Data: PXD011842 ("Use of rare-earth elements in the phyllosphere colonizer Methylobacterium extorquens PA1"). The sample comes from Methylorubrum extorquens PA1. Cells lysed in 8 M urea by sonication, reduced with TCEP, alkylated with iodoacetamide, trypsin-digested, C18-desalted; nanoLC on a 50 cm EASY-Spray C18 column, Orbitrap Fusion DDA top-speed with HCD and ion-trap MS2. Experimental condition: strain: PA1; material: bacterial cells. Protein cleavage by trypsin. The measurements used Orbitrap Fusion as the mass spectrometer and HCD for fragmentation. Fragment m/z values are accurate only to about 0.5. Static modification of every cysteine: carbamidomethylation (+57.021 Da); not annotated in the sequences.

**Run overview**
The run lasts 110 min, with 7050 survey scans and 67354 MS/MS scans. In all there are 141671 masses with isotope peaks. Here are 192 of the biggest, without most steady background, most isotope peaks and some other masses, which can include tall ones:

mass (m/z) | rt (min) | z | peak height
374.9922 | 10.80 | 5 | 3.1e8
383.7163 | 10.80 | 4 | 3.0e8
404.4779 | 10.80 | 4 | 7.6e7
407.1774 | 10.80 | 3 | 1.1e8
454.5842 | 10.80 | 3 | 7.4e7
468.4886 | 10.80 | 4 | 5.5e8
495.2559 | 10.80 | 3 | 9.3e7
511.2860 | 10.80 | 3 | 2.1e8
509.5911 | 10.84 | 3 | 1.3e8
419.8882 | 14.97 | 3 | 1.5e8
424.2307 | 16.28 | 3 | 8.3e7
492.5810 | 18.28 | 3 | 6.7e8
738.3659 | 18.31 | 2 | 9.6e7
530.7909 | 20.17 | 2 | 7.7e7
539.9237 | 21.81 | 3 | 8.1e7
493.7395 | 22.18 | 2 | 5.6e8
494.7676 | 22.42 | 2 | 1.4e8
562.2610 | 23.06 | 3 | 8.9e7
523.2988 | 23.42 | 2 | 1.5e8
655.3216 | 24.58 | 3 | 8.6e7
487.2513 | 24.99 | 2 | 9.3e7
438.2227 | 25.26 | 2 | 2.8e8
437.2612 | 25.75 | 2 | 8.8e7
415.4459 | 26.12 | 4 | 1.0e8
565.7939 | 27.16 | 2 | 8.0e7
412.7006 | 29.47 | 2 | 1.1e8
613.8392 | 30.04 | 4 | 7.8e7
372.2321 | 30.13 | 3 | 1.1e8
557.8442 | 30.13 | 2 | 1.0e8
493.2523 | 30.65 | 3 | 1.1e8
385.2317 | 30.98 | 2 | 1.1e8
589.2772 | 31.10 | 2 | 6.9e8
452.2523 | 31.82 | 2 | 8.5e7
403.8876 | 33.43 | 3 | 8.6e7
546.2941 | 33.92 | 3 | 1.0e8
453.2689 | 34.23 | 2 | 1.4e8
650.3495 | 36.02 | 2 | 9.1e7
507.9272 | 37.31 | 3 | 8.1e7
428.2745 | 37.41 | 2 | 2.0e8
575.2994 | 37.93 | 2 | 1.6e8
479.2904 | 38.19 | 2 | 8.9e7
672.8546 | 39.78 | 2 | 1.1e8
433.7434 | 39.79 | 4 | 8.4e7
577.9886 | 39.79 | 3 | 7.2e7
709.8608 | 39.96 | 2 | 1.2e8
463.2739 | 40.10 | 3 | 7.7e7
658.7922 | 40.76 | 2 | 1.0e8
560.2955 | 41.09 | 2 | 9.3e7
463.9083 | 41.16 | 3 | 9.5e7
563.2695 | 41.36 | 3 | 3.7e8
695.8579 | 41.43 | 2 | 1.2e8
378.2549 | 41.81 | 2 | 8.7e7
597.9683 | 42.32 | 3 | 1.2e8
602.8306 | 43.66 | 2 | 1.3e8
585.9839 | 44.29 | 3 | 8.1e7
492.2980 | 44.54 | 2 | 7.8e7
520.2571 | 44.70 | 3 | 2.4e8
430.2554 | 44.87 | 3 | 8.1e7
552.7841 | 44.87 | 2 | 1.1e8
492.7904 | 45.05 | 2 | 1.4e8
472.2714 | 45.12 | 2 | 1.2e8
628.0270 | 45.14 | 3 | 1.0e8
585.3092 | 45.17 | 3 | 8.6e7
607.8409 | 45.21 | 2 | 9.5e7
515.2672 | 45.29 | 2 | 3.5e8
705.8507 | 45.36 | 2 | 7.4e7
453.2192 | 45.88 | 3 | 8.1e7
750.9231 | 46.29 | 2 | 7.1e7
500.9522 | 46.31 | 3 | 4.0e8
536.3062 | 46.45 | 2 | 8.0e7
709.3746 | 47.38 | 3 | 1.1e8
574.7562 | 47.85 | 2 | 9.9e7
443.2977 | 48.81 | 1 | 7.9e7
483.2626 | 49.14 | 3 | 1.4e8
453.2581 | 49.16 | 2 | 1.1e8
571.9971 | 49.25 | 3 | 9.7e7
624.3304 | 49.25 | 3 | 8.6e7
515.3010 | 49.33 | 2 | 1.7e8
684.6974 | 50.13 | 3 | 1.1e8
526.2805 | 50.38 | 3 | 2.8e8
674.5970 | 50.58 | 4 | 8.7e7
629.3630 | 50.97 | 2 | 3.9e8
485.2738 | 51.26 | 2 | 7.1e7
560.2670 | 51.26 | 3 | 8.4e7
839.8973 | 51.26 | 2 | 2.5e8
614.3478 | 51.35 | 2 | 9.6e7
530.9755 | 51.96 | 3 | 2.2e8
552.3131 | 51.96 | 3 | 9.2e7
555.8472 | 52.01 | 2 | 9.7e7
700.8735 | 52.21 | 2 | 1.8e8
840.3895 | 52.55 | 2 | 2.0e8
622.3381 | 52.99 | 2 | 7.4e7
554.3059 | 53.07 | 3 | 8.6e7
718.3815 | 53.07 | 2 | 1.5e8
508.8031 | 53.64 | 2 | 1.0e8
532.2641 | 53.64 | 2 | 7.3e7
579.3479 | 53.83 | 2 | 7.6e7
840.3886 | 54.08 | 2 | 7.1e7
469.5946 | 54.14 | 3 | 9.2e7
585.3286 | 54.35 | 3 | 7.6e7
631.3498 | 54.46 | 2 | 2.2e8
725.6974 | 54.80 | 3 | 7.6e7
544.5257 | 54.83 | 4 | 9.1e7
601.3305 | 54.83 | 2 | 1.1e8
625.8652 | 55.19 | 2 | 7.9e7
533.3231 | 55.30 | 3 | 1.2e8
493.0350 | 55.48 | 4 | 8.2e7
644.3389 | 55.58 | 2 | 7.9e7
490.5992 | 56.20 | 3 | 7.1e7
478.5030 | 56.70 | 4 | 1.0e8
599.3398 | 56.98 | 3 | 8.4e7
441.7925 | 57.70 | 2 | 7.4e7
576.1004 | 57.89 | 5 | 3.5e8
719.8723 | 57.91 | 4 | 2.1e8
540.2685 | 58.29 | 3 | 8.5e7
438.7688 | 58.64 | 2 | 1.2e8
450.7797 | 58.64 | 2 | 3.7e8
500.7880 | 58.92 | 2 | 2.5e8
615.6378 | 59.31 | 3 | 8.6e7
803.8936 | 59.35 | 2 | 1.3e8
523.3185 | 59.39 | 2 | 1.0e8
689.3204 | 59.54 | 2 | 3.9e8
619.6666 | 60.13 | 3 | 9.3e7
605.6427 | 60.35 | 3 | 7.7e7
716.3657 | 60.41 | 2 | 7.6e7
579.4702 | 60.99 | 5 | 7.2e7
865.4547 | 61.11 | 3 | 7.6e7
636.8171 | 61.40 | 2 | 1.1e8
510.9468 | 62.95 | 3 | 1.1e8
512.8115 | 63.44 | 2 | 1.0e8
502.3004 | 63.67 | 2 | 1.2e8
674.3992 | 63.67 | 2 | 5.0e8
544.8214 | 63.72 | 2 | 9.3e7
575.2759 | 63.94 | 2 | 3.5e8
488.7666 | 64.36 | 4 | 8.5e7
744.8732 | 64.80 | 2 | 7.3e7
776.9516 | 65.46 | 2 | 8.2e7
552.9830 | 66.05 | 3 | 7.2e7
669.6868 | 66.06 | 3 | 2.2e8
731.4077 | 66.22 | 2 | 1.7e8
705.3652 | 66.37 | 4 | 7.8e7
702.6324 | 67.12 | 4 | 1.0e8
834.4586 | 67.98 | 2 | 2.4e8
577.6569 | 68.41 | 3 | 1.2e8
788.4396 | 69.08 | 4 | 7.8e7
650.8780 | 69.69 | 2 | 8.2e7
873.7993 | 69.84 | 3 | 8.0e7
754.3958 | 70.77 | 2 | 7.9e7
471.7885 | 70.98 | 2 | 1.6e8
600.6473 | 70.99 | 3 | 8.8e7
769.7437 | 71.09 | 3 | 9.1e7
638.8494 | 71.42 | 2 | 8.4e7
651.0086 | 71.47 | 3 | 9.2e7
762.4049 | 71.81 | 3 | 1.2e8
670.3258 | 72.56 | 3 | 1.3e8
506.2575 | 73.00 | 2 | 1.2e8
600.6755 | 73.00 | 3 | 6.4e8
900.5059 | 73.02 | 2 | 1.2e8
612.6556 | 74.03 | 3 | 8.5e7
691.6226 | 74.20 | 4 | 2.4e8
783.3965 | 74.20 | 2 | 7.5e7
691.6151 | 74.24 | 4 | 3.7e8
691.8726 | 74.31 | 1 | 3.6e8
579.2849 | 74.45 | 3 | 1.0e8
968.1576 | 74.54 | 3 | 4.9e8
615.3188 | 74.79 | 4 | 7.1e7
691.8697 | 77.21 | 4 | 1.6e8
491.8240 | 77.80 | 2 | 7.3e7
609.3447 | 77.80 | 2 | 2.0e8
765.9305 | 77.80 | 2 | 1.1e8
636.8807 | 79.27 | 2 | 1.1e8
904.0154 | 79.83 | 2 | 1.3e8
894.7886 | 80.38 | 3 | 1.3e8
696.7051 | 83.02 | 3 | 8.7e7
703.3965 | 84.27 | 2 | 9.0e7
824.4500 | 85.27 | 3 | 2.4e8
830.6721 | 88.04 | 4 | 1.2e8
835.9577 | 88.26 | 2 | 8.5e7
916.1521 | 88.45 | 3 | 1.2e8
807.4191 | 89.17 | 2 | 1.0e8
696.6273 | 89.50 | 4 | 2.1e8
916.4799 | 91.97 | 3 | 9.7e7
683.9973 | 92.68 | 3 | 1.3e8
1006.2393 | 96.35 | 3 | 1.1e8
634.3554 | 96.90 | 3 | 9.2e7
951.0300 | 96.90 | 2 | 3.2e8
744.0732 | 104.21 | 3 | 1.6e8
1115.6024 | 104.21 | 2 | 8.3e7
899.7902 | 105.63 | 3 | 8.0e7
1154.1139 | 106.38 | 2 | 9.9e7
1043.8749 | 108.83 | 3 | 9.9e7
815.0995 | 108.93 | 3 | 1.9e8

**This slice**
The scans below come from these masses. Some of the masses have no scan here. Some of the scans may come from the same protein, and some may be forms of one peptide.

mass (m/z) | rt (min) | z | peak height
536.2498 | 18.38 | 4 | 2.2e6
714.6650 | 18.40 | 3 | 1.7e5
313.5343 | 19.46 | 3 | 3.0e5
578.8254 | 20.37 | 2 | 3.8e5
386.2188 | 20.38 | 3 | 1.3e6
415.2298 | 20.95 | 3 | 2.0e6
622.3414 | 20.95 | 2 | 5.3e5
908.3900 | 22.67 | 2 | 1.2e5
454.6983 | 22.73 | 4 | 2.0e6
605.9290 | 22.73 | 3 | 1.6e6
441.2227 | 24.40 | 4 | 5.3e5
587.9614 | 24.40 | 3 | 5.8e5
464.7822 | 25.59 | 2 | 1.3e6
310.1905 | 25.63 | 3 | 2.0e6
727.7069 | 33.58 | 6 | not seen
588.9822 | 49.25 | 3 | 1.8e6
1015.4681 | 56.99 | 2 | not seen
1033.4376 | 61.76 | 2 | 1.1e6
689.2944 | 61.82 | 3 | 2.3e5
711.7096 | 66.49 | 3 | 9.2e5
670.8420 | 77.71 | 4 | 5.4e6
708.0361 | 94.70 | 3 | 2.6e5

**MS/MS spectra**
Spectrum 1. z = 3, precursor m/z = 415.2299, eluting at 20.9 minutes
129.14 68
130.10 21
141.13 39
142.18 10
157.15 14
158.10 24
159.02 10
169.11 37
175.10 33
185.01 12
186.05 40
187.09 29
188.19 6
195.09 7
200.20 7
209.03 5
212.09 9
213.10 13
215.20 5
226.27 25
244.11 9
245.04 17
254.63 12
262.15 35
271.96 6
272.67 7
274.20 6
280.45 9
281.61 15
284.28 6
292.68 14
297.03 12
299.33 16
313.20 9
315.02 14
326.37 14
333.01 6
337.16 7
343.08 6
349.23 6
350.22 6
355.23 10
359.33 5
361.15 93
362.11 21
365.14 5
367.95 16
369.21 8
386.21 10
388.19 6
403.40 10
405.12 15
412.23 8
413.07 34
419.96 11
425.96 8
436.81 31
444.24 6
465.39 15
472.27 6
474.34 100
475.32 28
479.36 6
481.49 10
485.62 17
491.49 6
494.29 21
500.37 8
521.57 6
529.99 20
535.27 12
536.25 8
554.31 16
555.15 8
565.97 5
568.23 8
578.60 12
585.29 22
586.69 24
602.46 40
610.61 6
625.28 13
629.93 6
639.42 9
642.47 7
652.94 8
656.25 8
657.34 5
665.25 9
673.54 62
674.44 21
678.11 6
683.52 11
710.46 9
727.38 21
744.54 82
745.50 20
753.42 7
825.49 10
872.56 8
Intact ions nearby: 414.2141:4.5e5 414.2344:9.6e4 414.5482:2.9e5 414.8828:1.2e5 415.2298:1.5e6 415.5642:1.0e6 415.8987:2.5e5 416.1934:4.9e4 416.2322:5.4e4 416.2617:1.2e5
Proposed peptides:
* ANADKAAQLVSR (99%)
Marked peaks: 157.15 y1-H2O, 158.10 a2 or y1-NH3, 169.11 b2-NH3, 175.10 y1, 186.05 b2, 244.11 y2-H2O, 262.15 y2, 337.16 y6 2+, 361.15 y3, 362.11 y3 isotope, 436.81 y8 2+, 474.34 y4, 475.32 y4 isotope, 494.29 y9 2+, 500.37 b5, 529.99 y10 2+, 535.27 b11 2+, 602.46 y5, 642.47 b7, 673.54 y6, 674.44 y6 isotope, 744.54 y7, 745.50 y7 isotope, 872.56 y8

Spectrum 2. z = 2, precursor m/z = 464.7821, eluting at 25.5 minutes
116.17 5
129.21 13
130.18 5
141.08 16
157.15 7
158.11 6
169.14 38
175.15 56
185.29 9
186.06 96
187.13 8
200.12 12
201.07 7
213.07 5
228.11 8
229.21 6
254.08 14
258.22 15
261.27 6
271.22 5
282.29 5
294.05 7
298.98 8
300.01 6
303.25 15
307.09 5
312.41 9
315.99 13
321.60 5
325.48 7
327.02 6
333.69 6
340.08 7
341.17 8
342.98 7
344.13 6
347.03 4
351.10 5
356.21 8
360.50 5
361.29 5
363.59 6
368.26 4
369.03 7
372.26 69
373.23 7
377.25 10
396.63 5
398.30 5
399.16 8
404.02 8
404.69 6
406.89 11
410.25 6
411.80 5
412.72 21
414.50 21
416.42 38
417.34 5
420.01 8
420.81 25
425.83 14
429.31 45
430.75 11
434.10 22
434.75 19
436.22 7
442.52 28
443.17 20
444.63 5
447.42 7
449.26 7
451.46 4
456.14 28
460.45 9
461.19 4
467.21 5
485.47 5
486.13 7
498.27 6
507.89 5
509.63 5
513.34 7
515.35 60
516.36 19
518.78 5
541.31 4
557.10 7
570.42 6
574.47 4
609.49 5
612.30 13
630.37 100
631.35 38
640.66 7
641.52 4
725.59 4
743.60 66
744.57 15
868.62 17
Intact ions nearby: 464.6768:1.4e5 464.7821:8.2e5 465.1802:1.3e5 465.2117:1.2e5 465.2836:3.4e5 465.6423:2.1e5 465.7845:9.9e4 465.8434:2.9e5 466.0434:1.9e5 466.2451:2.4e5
Proposed peptides:
* ANIDVLKR (99%)
Marked peaks: 157.15 y1-H2O, 169.14 b2-NH3, 175.15 y1, 186.06 b2, 258.22 y4 2+, 271.22 a3, 282.29 b3-NH3, 298.98 b3, 303.25 y2, 315.99 y5 2+, 372.26 y6 2+, 398.30 y3-H2O, 416.42 y3, 417.34 y3 isotope, 429.31 y7 2+, 456.14 p-H2O 2+, 513.34 b5, 515.35 y4, 516.36 y4 isotope, 630.37 y5, 631.35 y5 isotope, 725.59 y6-H2O, 743.60 y6, 744.57 y6 isotope

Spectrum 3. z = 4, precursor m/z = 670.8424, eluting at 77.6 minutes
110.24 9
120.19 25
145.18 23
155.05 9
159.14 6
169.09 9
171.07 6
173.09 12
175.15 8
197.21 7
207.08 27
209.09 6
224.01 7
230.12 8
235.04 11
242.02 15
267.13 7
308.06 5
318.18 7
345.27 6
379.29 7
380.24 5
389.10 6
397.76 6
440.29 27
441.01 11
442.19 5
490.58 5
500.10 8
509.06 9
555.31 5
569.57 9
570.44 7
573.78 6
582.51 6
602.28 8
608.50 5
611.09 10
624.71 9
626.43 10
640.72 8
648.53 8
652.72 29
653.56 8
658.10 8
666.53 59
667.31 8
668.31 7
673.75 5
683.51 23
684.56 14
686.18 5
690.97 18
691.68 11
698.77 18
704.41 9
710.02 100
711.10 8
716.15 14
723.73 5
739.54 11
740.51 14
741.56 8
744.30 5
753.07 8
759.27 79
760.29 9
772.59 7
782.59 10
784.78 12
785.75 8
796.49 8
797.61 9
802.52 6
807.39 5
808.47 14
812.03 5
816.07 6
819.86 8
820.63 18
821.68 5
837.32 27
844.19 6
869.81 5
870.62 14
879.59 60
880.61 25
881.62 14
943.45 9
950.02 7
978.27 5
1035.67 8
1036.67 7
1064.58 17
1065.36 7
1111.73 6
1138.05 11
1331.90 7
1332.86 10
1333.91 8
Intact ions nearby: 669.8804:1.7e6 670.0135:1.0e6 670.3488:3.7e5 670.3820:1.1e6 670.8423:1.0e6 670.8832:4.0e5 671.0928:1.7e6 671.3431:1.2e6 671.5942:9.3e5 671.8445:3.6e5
Proposed peptides:
* ATSFFGN(+0.98)GCVAHVPFAHPVGPLLQR (65%)
Marked peaks: 110.24 imm(H), 120.19 imm(F), 145.18 a2, 155.05 b2-H2O, 173.09 b2, 175.15 y1, 440.29 y8 2+, 509.06 y9 2+, 608.50 y5-H2O, 626.43 y5, 652.72 y18 3+, 683.51 y6, 684.56 y6 isotope, 690.97 y19 3+, 710.02 y20 3+, 716.15 y13 2+, 782.59 y7, 784.78 y14 2+, 797.61 b15 2+, 819.86 y15 2+, 869.81 y16 2+, 870.62 y24 3+, 879.59 y8, 880.61 y8 isotope, 943.45 b9, 978.27 y18 2+, 1035.67 y19 2+, 1138.05 y21 2+, 1331.90 y12

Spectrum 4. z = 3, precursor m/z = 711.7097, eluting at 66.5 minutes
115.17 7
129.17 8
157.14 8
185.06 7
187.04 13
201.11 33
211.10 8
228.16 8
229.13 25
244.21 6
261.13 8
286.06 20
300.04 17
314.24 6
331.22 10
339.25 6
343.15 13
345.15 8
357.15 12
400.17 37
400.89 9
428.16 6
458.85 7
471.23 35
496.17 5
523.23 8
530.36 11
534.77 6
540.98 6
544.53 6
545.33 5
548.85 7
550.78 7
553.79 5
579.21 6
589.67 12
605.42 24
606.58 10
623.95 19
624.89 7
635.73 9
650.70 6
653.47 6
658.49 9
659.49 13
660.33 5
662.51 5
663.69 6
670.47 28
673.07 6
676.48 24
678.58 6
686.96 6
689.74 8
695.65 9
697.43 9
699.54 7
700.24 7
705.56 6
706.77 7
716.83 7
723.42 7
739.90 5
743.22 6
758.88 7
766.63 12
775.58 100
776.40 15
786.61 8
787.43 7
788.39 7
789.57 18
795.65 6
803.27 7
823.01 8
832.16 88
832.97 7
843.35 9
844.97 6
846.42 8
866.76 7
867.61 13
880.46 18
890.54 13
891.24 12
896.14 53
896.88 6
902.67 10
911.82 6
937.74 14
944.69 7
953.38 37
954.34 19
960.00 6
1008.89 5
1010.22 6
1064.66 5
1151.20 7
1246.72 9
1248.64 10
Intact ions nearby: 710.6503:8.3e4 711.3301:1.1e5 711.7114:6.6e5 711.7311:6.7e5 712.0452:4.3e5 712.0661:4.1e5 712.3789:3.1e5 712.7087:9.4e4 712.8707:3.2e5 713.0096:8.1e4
Proposed peptides:
* (+43.01)-ALDGAIMTAPAHRDPELLAK (90%)
Marked peaks: 115.17 b1, 129.17 y1-H2O, 228.16 b2, 314.24 y3-NH3, 331.22 y3, 343.15 b3, 400.17 b4, 471.23 b5, 623.95 y11 2+, 659.49 y12 2+, 670.47 y6, 697.43 b7-H2O, 766.63 y14-H2O 2+, 775.58 y14 2+, 832.16 y15 2+, 867.61 y16 2+, 896.14 y17 2+, 953.38 y18 2+, 1010.22 y19 2+, 1246.72 y11

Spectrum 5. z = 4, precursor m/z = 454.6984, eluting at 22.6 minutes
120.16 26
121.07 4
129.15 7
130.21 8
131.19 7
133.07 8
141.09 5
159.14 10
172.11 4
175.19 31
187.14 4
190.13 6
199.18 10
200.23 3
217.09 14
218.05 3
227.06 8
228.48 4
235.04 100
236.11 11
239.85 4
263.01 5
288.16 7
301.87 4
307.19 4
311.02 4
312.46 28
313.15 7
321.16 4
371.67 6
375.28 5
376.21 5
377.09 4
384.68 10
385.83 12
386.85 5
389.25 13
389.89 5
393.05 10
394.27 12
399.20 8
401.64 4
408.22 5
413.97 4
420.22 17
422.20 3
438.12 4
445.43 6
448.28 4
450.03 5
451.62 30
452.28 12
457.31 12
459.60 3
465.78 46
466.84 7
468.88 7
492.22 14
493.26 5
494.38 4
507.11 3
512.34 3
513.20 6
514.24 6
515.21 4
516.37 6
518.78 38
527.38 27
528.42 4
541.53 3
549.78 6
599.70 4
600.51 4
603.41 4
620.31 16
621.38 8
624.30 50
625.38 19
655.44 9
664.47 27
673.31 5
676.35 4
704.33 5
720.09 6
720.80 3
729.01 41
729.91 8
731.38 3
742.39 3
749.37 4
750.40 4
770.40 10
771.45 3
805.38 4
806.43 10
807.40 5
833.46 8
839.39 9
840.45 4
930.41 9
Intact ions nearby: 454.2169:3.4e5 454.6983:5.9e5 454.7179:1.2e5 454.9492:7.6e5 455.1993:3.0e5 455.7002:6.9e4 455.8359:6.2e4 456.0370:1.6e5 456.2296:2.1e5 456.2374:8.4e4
Proposed peptides:
* DFPEEREECPAGSHR (99%)
Marked peaks: 120.16 imm(F), 175.19 y1, 235.04 a2, 393.05 y7 2+, 399.20 y3, 452.28 b7 2+, 457.31 y8 2+, 518.78 y13 3+, 527.38 y5, 528.42 y5 isotope, 624.30 y6, 625.38 y6 isotope, 655.44 y11-H2O 2+, 664.47 y11 2+, 729.01 y12 2+

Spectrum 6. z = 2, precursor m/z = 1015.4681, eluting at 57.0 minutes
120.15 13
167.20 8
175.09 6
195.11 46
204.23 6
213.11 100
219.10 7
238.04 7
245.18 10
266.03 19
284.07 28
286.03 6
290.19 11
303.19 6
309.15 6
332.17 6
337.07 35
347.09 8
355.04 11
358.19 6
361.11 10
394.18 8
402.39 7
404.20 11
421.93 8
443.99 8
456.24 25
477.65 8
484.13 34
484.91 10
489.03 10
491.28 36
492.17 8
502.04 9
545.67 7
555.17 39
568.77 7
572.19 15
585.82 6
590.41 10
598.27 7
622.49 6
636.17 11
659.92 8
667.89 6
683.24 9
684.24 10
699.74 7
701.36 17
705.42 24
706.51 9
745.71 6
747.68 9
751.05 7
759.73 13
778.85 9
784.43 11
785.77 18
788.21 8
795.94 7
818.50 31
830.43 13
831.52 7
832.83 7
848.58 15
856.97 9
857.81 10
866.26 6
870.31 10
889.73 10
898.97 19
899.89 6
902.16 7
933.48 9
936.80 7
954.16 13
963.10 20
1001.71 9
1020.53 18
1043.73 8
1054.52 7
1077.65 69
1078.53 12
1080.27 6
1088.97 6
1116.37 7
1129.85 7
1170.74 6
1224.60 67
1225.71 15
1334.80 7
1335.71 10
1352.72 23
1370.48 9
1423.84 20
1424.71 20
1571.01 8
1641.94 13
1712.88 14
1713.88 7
Proposed peptides: no reliable match

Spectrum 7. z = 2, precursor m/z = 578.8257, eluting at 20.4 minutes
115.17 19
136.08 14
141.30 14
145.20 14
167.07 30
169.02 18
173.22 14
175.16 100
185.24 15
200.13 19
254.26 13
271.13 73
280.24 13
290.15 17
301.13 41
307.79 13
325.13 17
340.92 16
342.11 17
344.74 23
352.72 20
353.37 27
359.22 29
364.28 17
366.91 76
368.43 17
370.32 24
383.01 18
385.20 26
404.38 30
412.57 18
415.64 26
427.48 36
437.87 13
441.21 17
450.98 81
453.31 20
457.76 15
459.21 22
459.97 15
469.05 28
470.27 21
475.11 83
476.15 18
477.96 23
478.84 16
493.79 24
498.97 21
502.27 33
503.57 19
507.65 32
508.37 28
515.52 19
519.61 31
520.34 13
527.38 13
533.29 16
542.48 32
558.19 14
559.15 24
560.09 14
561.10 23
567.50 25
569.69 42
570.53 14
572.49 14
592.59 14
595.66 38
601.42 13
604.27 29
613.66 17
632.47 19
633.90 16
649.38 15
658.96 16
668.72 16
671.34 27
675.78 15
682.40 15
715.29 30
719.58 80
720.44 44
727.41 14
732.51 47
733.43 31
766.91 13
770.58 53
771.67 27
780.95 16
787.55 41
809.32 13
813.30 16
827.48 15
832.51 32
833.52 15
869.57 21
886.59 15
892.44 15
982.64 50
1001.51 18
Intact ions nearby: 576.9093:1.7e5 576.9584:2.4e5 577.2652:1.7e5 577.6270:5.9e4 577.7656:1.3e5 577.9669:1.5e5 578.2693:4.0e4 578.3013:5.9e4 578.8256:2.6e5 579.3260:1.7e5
Proposed peptides:
* AAGAVVEEVRR (99%)
Marked peaks: 115.17 a2, 175.16 y1, 200.13 b3, 271.13 b4, 370.32 b5, 569.69 p-H2O 2+, 727.41 b8, 787.55 y6, 886.59 y7, 982.64 b10

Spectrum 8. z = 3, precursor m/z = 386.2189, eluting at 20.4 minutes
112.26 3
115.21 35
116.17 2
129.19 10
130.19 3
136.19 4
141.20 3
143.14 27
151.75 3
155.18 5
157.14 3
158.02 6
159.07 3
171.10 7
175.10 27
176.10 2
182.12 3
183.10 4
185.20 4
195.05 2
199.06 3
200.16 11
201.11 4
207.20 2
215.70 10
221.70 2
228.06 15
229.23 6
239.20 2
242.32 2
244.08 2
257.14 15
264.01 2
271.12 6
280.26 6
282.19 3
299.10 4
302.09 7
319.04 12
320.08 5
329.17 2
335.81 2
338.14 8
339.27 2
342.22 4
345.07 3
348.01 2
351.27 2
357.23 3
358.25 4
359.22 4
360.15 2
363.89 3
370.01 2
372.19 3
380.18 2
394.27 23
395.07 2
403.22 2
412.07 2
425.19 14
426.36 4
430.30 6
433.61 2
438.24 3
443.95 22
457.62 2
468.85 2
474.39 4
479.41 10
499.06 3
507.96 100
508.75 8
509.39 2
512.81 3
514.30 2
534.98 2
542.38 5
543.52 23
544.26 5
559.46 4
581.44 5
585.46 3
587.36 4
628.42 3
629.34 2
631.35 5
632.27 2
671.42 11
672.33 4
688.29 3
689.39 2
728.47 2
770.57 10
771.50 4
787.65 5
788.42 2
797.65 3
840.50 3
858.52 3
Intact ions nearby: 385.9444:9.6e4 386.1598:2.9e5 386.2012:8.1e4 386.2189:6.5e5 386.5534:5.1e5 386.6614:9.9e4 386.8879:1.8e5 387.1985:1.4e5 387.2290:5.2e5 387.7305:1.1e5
Same neutral mass as scan 7, in a different charge state and at about the same time. Shared peaks include scan 7's b3, b4 and y1.
Proposed peptides:
* AAGAVVEEVRR (99%)
Marked peaks: 115.21 a2, 143.14 b2, 175.10 y1, 182.12 b3-H2O, 200.16 b3, 215.70 y3 2+, 271.12 b4, 394.27 y6 2+, 430.30 y3, 443.95 y7 2+, 479.41 y8 2+, 507.96 y9 2+, 543.52 y10 2+, 688.29 y5

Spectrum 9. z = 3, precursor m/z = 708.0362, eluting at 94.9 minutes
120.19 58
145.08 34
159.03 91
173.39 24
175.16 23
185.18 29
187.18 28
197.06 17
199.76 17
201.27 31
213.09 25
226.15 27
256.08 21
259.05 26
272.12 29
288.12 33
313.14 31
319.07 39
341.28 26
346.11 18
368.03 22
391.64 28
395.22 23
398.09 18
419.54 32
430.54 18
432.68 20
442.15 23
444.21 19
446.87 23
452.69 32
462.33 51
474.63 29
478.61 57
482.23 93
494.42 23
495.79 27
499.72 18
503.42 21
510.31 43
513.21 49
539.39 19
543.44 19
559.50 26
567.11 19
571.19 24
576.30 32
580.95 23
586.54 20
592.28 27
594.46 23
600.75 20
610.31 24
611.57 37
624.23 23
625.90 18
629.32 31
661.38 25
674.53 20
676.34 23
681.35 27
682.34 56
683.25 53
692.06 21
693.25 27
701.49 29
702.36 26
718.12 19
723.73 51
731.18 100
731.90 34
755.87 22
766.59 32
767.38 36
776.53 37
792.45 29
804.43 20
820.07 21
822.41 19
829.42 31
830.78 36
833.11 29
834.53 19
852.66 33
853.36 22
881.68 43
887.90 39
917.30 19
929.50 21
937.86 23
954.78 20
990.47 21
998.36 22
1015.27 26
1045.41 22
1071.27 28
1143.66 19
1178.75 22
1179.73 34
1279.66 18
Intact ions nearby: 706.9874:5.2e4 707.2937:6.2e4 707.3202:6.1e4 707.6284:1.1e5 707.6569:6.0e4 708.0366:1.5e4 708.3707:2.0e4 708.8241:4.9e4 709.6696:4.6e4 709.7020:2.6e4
Proposed peptides:
* SSWTEAPIAEVVEGALAVHR (99%)
Marked peaks: 159.03 imm(W), 175.16 y1 or b2, 444.21 b4-H2O, 462.33 b4, 482.23 y4, 586.54 b11 2+, 625.90 y12 2+, 682.34 y13 2+, 723.73 y7, 731.18 y14 2+, 766.59 y15 2+, 834.53 y8-H2O, 852.66 y8, 881.68 y17 2+, 1179.73 y11

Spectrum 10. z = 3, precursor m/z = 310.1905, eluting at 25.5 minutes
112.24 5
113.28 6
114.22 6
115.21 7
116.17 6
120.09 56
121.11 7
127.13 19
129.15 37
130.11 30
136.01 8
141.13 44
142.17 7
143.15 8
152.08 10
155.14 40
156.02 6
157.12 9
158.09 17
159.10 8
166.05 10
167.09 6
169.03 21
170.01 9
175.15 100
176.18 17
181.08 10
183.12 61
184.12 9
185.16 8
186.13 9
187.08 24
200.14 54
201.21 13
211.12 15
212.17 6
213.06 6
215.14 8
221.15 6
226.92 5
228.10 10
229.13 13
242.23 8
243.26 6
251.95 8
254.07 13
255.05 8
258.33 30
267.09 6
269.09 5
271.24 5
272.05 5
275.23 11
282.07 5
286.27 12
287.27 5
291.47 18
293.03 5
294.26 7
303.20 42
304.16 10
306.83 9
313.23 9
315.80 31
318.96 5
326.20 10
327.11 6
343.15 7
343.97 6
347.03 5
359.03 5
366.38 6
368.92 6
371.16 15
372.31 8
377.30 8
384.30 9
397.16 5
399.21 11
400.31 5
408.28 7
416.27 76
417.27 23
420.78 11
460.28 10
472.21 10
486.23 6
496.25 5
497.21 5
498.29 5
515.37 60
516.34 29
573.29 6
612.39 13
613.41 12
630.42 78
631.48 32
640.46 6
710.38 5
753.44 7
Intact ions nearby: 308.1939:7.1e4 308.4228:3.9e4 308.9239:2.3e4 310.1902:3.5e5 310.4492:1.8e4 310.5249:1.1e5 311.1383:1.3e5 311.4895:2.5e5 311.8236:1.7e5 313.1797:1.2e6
The same neutral mass as scan 2, in a different charge state and at about the same time. The peaks in common include that scan's b2, y1, y2, y3, y4, y4 2+, y5 and y5 2+.
Proposed peptides:
* ANIDVLKR (99%)
Marked peaks: 152.08 y2 2+, 157.12 y1-H2O, 158.09 a2 or y1-NH3, 169.03 b2-NH3, 175.15 y1, 186.13 b2, 258.33 y4 2+, 271.24 a3, 303.20 y2, 315.80 y5 2+, 416.27 y3, 417.27 y3 isotope, 515.37 y4, 630.42 y5, 631.48 y5 isotope

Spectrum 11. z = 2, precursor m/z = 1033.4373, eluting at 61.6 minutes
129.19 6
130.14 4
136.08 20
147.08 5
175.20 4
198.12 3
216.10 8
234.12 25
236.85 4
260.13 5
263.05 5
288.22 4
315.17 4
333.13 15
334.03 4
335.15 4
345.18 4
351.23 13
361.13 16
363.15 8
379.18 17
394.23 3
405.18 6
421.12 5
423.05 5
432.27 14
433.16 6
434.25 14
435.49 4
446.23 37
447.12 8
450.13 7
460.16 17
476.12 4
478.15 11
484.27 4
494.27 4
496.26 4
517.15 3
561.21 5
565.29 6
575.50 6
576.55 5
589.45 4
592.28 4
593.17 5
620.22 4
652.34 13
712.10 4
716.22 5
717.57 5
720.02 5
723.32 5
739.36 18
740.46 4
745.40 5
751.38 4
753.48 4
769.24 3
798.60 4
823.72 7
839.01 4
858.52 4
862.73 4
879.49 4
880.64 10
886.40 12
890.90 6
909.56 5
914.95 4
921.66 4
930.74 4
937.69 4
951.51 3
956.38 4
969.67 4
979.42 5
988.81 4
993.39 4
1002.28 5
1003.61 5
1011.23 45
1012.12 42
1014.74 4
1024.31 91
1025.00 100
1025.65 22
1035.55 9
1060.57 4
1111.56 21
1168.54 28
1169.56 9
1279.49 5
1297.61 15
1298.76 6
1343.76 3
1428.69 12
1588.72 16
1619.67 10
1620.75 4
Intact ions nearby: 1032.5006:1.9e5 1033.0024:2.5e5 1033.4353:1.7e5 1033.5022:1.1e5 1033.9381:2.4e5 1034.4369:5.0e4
Proposed peptides:
* GGTYVCMEGPQFSSMAESK (99%)
Marked peaks: 129.19 y1-H2O, 136.08 imm(Y), 147.08 y1, 198.12 b3-H2O, 216.10 b3, 234.12 y2, 345.18 y3-H2O, 351.23 a4, 361.13 b4-H2O, 363.15 y3, 379.18 b4, 434.25 y4, 460.16 b5-H2O, 478.15 b5, 565.29 y5, 620.22 b6-H2O, 652.34 y6, 739.36 y7, 740.46 y7 isotope, 751.38 b7-H2O, 769.24 b7, 886.40 y8, 1024.31 p-H2O 2+, 1111.56 y10, 1168.54 y11, 1169.56 y11 isotope, 1279.49 y12-H2O, 1297.61 y12, 1298.76 y12 isotope, 1428.69 y13, 1588.72 y14

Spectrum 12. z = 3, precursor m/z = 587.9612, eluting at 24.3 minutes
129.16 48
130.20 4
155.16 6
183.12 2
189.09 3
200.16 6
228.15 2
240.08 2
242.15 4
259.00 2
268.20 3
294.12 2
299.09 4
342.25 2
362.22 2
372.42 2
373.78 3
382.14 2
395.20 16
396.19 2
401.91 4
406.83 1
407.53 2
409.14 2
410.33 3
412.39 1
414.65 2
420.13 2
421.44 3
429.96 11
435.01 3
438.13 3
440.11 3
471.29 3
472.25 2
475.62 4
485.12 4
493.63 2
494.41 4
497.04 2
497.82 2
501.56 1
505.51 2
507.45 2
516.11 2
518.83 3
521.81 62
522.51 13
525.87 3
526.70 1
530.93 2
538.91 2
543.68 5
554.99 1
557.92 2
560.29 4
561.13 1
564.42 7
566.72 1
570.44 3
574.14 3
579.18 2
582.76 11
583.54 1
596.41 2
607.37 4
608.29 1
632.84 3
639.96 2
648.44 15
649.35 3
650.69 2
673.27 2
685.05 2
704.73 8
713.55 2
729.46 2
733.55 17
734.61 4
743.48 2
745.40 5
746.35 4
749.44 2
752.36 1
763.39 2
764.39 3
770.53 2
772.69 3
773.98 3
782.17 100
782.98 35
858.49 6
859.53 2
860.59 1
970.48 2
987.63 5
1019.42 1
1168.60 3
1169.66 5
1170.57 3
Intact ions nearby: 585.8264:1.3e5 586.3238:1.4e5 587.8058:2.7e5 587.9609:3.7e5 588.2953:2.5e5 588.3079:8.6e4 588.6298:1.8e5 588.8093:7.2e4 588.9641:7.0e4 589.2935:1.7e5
Proposed peptides:
* AKPGIMQGTDRPDYGR (99%)
Marked peaks: 183.12 b2-NH3, 200.16 b2, 395.20 y3, 396.19 y3 isotope, 518.83 y9 2+, 521.81 y14 3+, 582.76 y10 2+, 607.37 y5, 608.29 y5 isotope, 648.44 y11 2+, 733.55 y13 2+, 745.40 y6-H2O, 763.39 y6, 782.17 y14 2+

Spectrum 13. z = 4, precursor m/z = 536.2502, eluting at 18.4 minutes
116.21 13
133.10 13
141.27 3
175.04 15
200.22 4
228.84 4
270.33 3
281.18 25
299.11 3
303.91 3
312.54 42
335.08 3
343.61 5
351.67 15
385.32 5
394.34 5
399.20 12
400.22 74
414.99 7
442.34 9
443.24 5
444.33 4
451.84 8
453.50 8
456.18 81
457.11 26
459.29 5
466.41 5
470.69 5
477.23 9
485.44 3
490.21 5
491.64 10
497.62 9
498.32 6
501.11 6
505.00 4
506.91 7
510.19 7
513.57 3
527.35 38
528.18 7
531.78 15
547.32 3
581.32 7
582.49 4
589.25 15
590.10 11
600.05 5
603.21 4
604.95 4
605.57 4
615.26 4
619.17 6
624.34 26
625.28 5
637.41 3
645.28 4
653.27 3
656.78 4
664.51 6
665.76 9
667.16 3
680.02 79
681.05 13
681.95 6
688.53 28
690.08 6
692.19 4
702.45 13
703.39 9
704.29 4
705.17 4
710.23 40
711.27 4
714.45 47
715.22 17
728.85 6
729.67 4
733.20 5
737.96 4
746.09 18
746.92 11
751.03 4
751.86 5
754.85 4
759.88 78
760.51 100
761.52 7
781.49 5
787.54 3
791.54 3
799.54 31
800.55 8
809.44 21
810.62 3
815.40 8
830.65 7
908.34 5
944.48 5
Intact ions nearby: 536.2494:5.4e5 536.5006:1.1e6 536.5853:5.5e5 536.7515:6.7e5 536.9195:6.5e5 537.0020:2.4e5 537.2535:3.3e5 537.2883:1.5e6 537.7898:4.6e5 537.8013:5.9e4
Against scan 5, this peptide measures about 326.21 Da heavier. Shared peaks include scan 5's y1, y3, y5 and y6.
Proposed peptides:
* VARDFPEEREECPAGSHR (99%)
Marked peaks: 175.04 y1, 312.54 y6 2+ or y2, 399.20 y3, 400.22 y10 3+, 442.34 b4, 456.18 y4, 457.11 y4 isotope, 527.35 y5, 528.18 y5 isotope, 531.78 p-H2O 4+, 589.25 b5, 624.34 y6, 625.28 y6 isotope, 680.02 b11 2+, 759.88 b12 2+, 799.54 b13-H2O 2+, 815.40 b7, 944.48 b8

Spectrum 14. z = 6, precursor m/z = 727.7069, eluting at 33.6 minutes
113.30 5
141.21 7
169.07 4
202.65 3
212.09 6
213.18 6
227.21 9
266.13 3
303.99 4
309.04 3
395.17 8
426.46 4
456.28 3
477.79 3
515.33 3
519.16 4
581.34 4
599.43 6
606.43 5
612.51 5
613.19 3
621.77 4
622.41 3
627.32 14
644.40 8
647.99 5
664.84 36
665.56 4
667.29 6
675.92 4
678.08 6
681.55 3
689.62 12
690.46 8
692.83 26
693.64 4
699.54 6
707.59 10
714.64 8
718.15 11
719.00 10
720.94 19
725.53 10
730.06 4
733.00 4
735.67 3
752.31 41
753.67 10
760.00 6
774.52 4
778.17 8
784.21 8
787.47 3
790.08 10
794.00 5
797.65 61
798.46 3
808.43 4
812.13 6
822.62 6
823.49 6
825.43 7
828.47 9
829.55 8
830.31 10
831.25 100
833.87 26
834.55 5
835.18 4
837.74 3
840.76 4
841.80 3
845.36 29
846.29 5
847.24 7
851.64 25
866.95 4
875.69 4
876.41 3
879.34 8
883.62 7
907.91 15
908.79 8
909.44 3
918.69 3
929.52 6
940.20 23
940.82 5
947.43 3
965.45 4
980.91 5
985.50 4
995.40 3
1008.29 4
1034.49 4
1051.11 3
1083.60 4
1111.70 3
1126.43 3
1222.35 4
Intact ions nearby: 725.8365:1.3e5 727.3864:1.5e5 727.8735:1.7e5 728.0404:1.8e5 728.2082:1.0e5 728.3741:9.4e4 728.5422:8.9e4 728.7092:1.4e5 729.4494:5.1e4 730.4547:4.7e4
Proposed peptides: no peptide assigned

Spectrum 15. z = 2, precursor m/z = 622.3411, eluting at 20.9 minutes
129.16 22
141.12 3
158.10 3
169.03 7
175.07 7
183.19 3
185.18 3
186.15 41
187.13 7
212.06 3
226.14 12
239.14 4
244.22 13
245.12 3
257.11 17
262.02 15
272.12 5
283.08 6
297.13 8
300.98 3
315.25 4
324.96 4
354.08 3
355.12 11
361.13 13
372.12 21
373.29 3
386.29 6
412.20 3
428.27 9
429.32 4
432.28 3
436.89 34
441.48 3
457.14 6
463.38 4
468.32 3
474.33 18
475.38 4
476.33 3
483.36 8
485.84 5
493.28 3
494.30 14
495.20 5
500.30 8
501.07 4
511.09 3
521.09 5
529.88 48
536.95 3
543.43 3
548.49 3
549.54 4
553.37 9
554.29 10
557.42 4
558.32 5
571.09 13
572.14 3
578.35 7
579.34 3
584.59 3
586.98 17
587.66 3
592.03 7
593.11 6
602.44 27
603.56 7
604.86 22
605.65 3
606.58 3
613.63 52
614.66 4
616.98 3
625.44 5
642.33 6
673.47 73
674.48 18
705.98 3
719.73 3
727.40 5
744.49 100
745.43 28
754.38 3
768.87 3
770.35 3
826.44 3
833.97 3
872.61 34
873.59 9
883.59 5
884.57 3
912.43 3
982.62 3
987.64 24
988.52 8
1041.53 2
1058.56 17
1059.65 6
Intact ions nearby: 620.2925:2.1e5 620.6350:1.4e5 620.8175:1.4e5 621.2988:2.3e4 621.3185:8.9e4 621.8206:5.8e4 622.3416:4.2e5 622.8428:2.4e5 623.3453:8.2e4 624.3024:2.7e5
The same neutral mass as scan 1, in a different charge state and at about the same time. The peaks in common include that scan's y4, y5, y6, y7, y8, y8 2+, y9 2+ and y10 2+.
Proposed peptides:
* ANADKAAQLVSR (99%)
Marked peaks: 169.03 b2-NH3, 175.07 y1, 186.15 b2, 239.14 b3-H2O, 244.22 y2-H2O, 257.11 b3, 354.08 b4-H2O, 355.12 b4-NH3, 361.13 y3, 372.12 b4, 373.29 b4 isotope, 436.89 y8 2+, 474.33 y4, 475.38 y4 isotope, 494.30 y9 2+, 500.30 b5, 529.88 y10 2+, 553.37 b6-H2O, 554.29 b6-NH3, 586.98 y11 2+, 602.44 y5, 603.56 y5 isotope, 613.63 p-H2O 2+, 642.33 b7, 673.47 y6, 674.48 y6 isotope, 727.40 y7-NH3, 744.49 y7, 745.43 y7 isotope, 770.35 b8, 872.61 y8, 873.59 y8 isotope, 883.59 b9, 884.57 b9 isotope, 982.62 b10, 987.64 y9, 988.52 y9 isotope, 1058.56 y10, 1059.65 y10 isotope

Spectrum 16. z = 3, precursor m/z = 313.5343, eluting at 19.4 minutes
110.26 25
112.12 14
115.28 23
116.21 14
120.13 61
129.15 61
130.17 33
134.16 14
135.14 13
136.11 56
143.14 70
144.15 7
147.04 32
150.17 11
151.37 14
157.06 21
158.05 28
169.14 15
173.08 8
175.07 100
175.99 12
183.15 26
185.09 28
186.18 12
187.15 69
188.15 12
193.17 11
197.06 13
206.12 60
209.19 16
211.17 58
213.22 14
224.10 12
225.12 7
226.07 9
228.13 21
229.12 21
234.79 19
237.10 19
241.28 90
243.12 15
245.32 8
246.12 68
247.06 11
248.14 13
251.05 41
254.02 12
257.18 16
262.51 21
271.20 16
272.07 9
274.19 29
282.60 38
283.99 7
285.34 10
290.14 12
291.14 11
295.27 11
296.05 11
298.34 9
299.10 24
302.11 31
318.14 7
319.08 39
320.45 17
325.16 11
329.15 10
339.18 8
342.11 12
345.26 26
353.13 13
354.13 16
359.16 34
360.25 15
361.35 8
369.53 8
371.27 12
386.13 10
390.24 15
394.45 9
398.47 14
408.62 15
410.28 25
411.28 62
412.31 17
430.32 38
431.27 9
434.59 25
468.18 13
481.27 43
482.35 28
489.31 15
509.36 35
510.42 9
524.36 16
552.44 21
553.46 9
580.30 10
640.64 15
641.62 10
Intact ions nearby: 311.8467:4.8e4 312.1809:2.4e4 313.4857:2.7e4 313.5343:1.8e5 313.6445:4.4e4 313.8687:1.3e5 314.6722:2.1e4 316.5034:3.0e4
Proposed peptides:
* AARPLALAR (99%)
Marked peaks: 143.14 b2, 157.06 y1-H2O, 175.07 y1, 228.13 y2-H2O, 246.12 y2, 271.20 a3, 299.10 b3, 359.16 y3, 430.32 y4, 431.27 y4 isotope, 509.36 b5, 510.42 b5 isotope, 580.30 b6

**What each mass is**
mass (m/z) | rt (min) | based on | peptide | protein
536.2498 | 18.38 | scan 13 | VARDFPEEREECPAGSHR | mtnP
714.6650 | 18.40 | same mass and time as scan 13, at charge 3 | VARDFPEEREECPAGSHR | mtnP
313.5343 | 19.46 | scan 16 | AARPLALAR | Mext_0857 (or a close relative)
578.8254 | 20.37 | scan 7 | AAGAVVEEVRR | hppA
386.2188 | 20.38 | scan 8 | AAGAVVEEVRR | hppA
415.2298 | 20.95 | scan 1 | ANADKAAQLVSR | mtnP
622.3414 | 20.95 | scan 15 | ANADKAAQLVSR | mtnP
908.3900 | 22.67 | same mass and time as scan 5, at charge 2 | DFPEEREECPAGSHR | mtnP
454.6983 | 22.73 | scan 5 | DFPEEREECPAGSHR | mtnP
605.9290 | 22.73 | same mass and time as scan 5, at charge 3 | DFPEEREECPAGSHR | mtnP
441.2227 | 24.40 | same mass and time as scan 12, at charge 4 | AKPGIMQGTDRPDYGR | hppA
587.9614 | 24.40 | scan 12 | AKPGIMQGTDRPDYGR | hppA
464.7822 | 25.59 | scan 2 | ANIDVLKR | mtnP
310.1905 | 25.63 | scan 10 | ANIDVLKR | mtnP
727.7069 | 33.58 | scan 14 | unknown | -
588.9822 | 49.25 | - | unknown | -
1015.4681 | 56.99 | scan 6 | unknown | -
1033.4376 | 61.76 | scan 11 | GGTYVCMEGPQFSSMAESK | mtnP
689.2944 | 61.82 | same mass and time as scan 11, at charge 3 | GGTYVCMEGPQFSSMAESK | mtnP
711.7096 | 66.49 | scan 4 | (+43.01)-ALDGAIMTAPAHRDPELLAK | mtnP
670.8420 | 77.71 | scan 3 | ATSFFGN(+0.98)GCVAHVPFAHPVGPLLQR (uncertain) | mtnP, if the peptide is right
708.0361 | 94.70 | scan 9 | SSWTEAPIAEVVEGALAVHR | Blue-light-activated histidine kinase (B7KR27)

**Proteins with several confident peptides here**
- Scans 1, 2, 4, 5, 10, 11, 13 and 15: 6 peptides of S-methyl-5'-thioadenosine phosphorylase (mtnP, A0A1S1PA46, Methylorubrum extorquens). These scans cover residues 70-77, 155-173 and 231-280 of its 291 residues. Scan 3 may belong here too.
- Scans 7, 8 and 12: 2 peptides of K(+)-insensitive pyrophosphate-energized proton pump (hppA, A0AAX3WB04, Methylorubrum extorquens). These scans cover residues 550-560 and 564-579 of its 710 residues.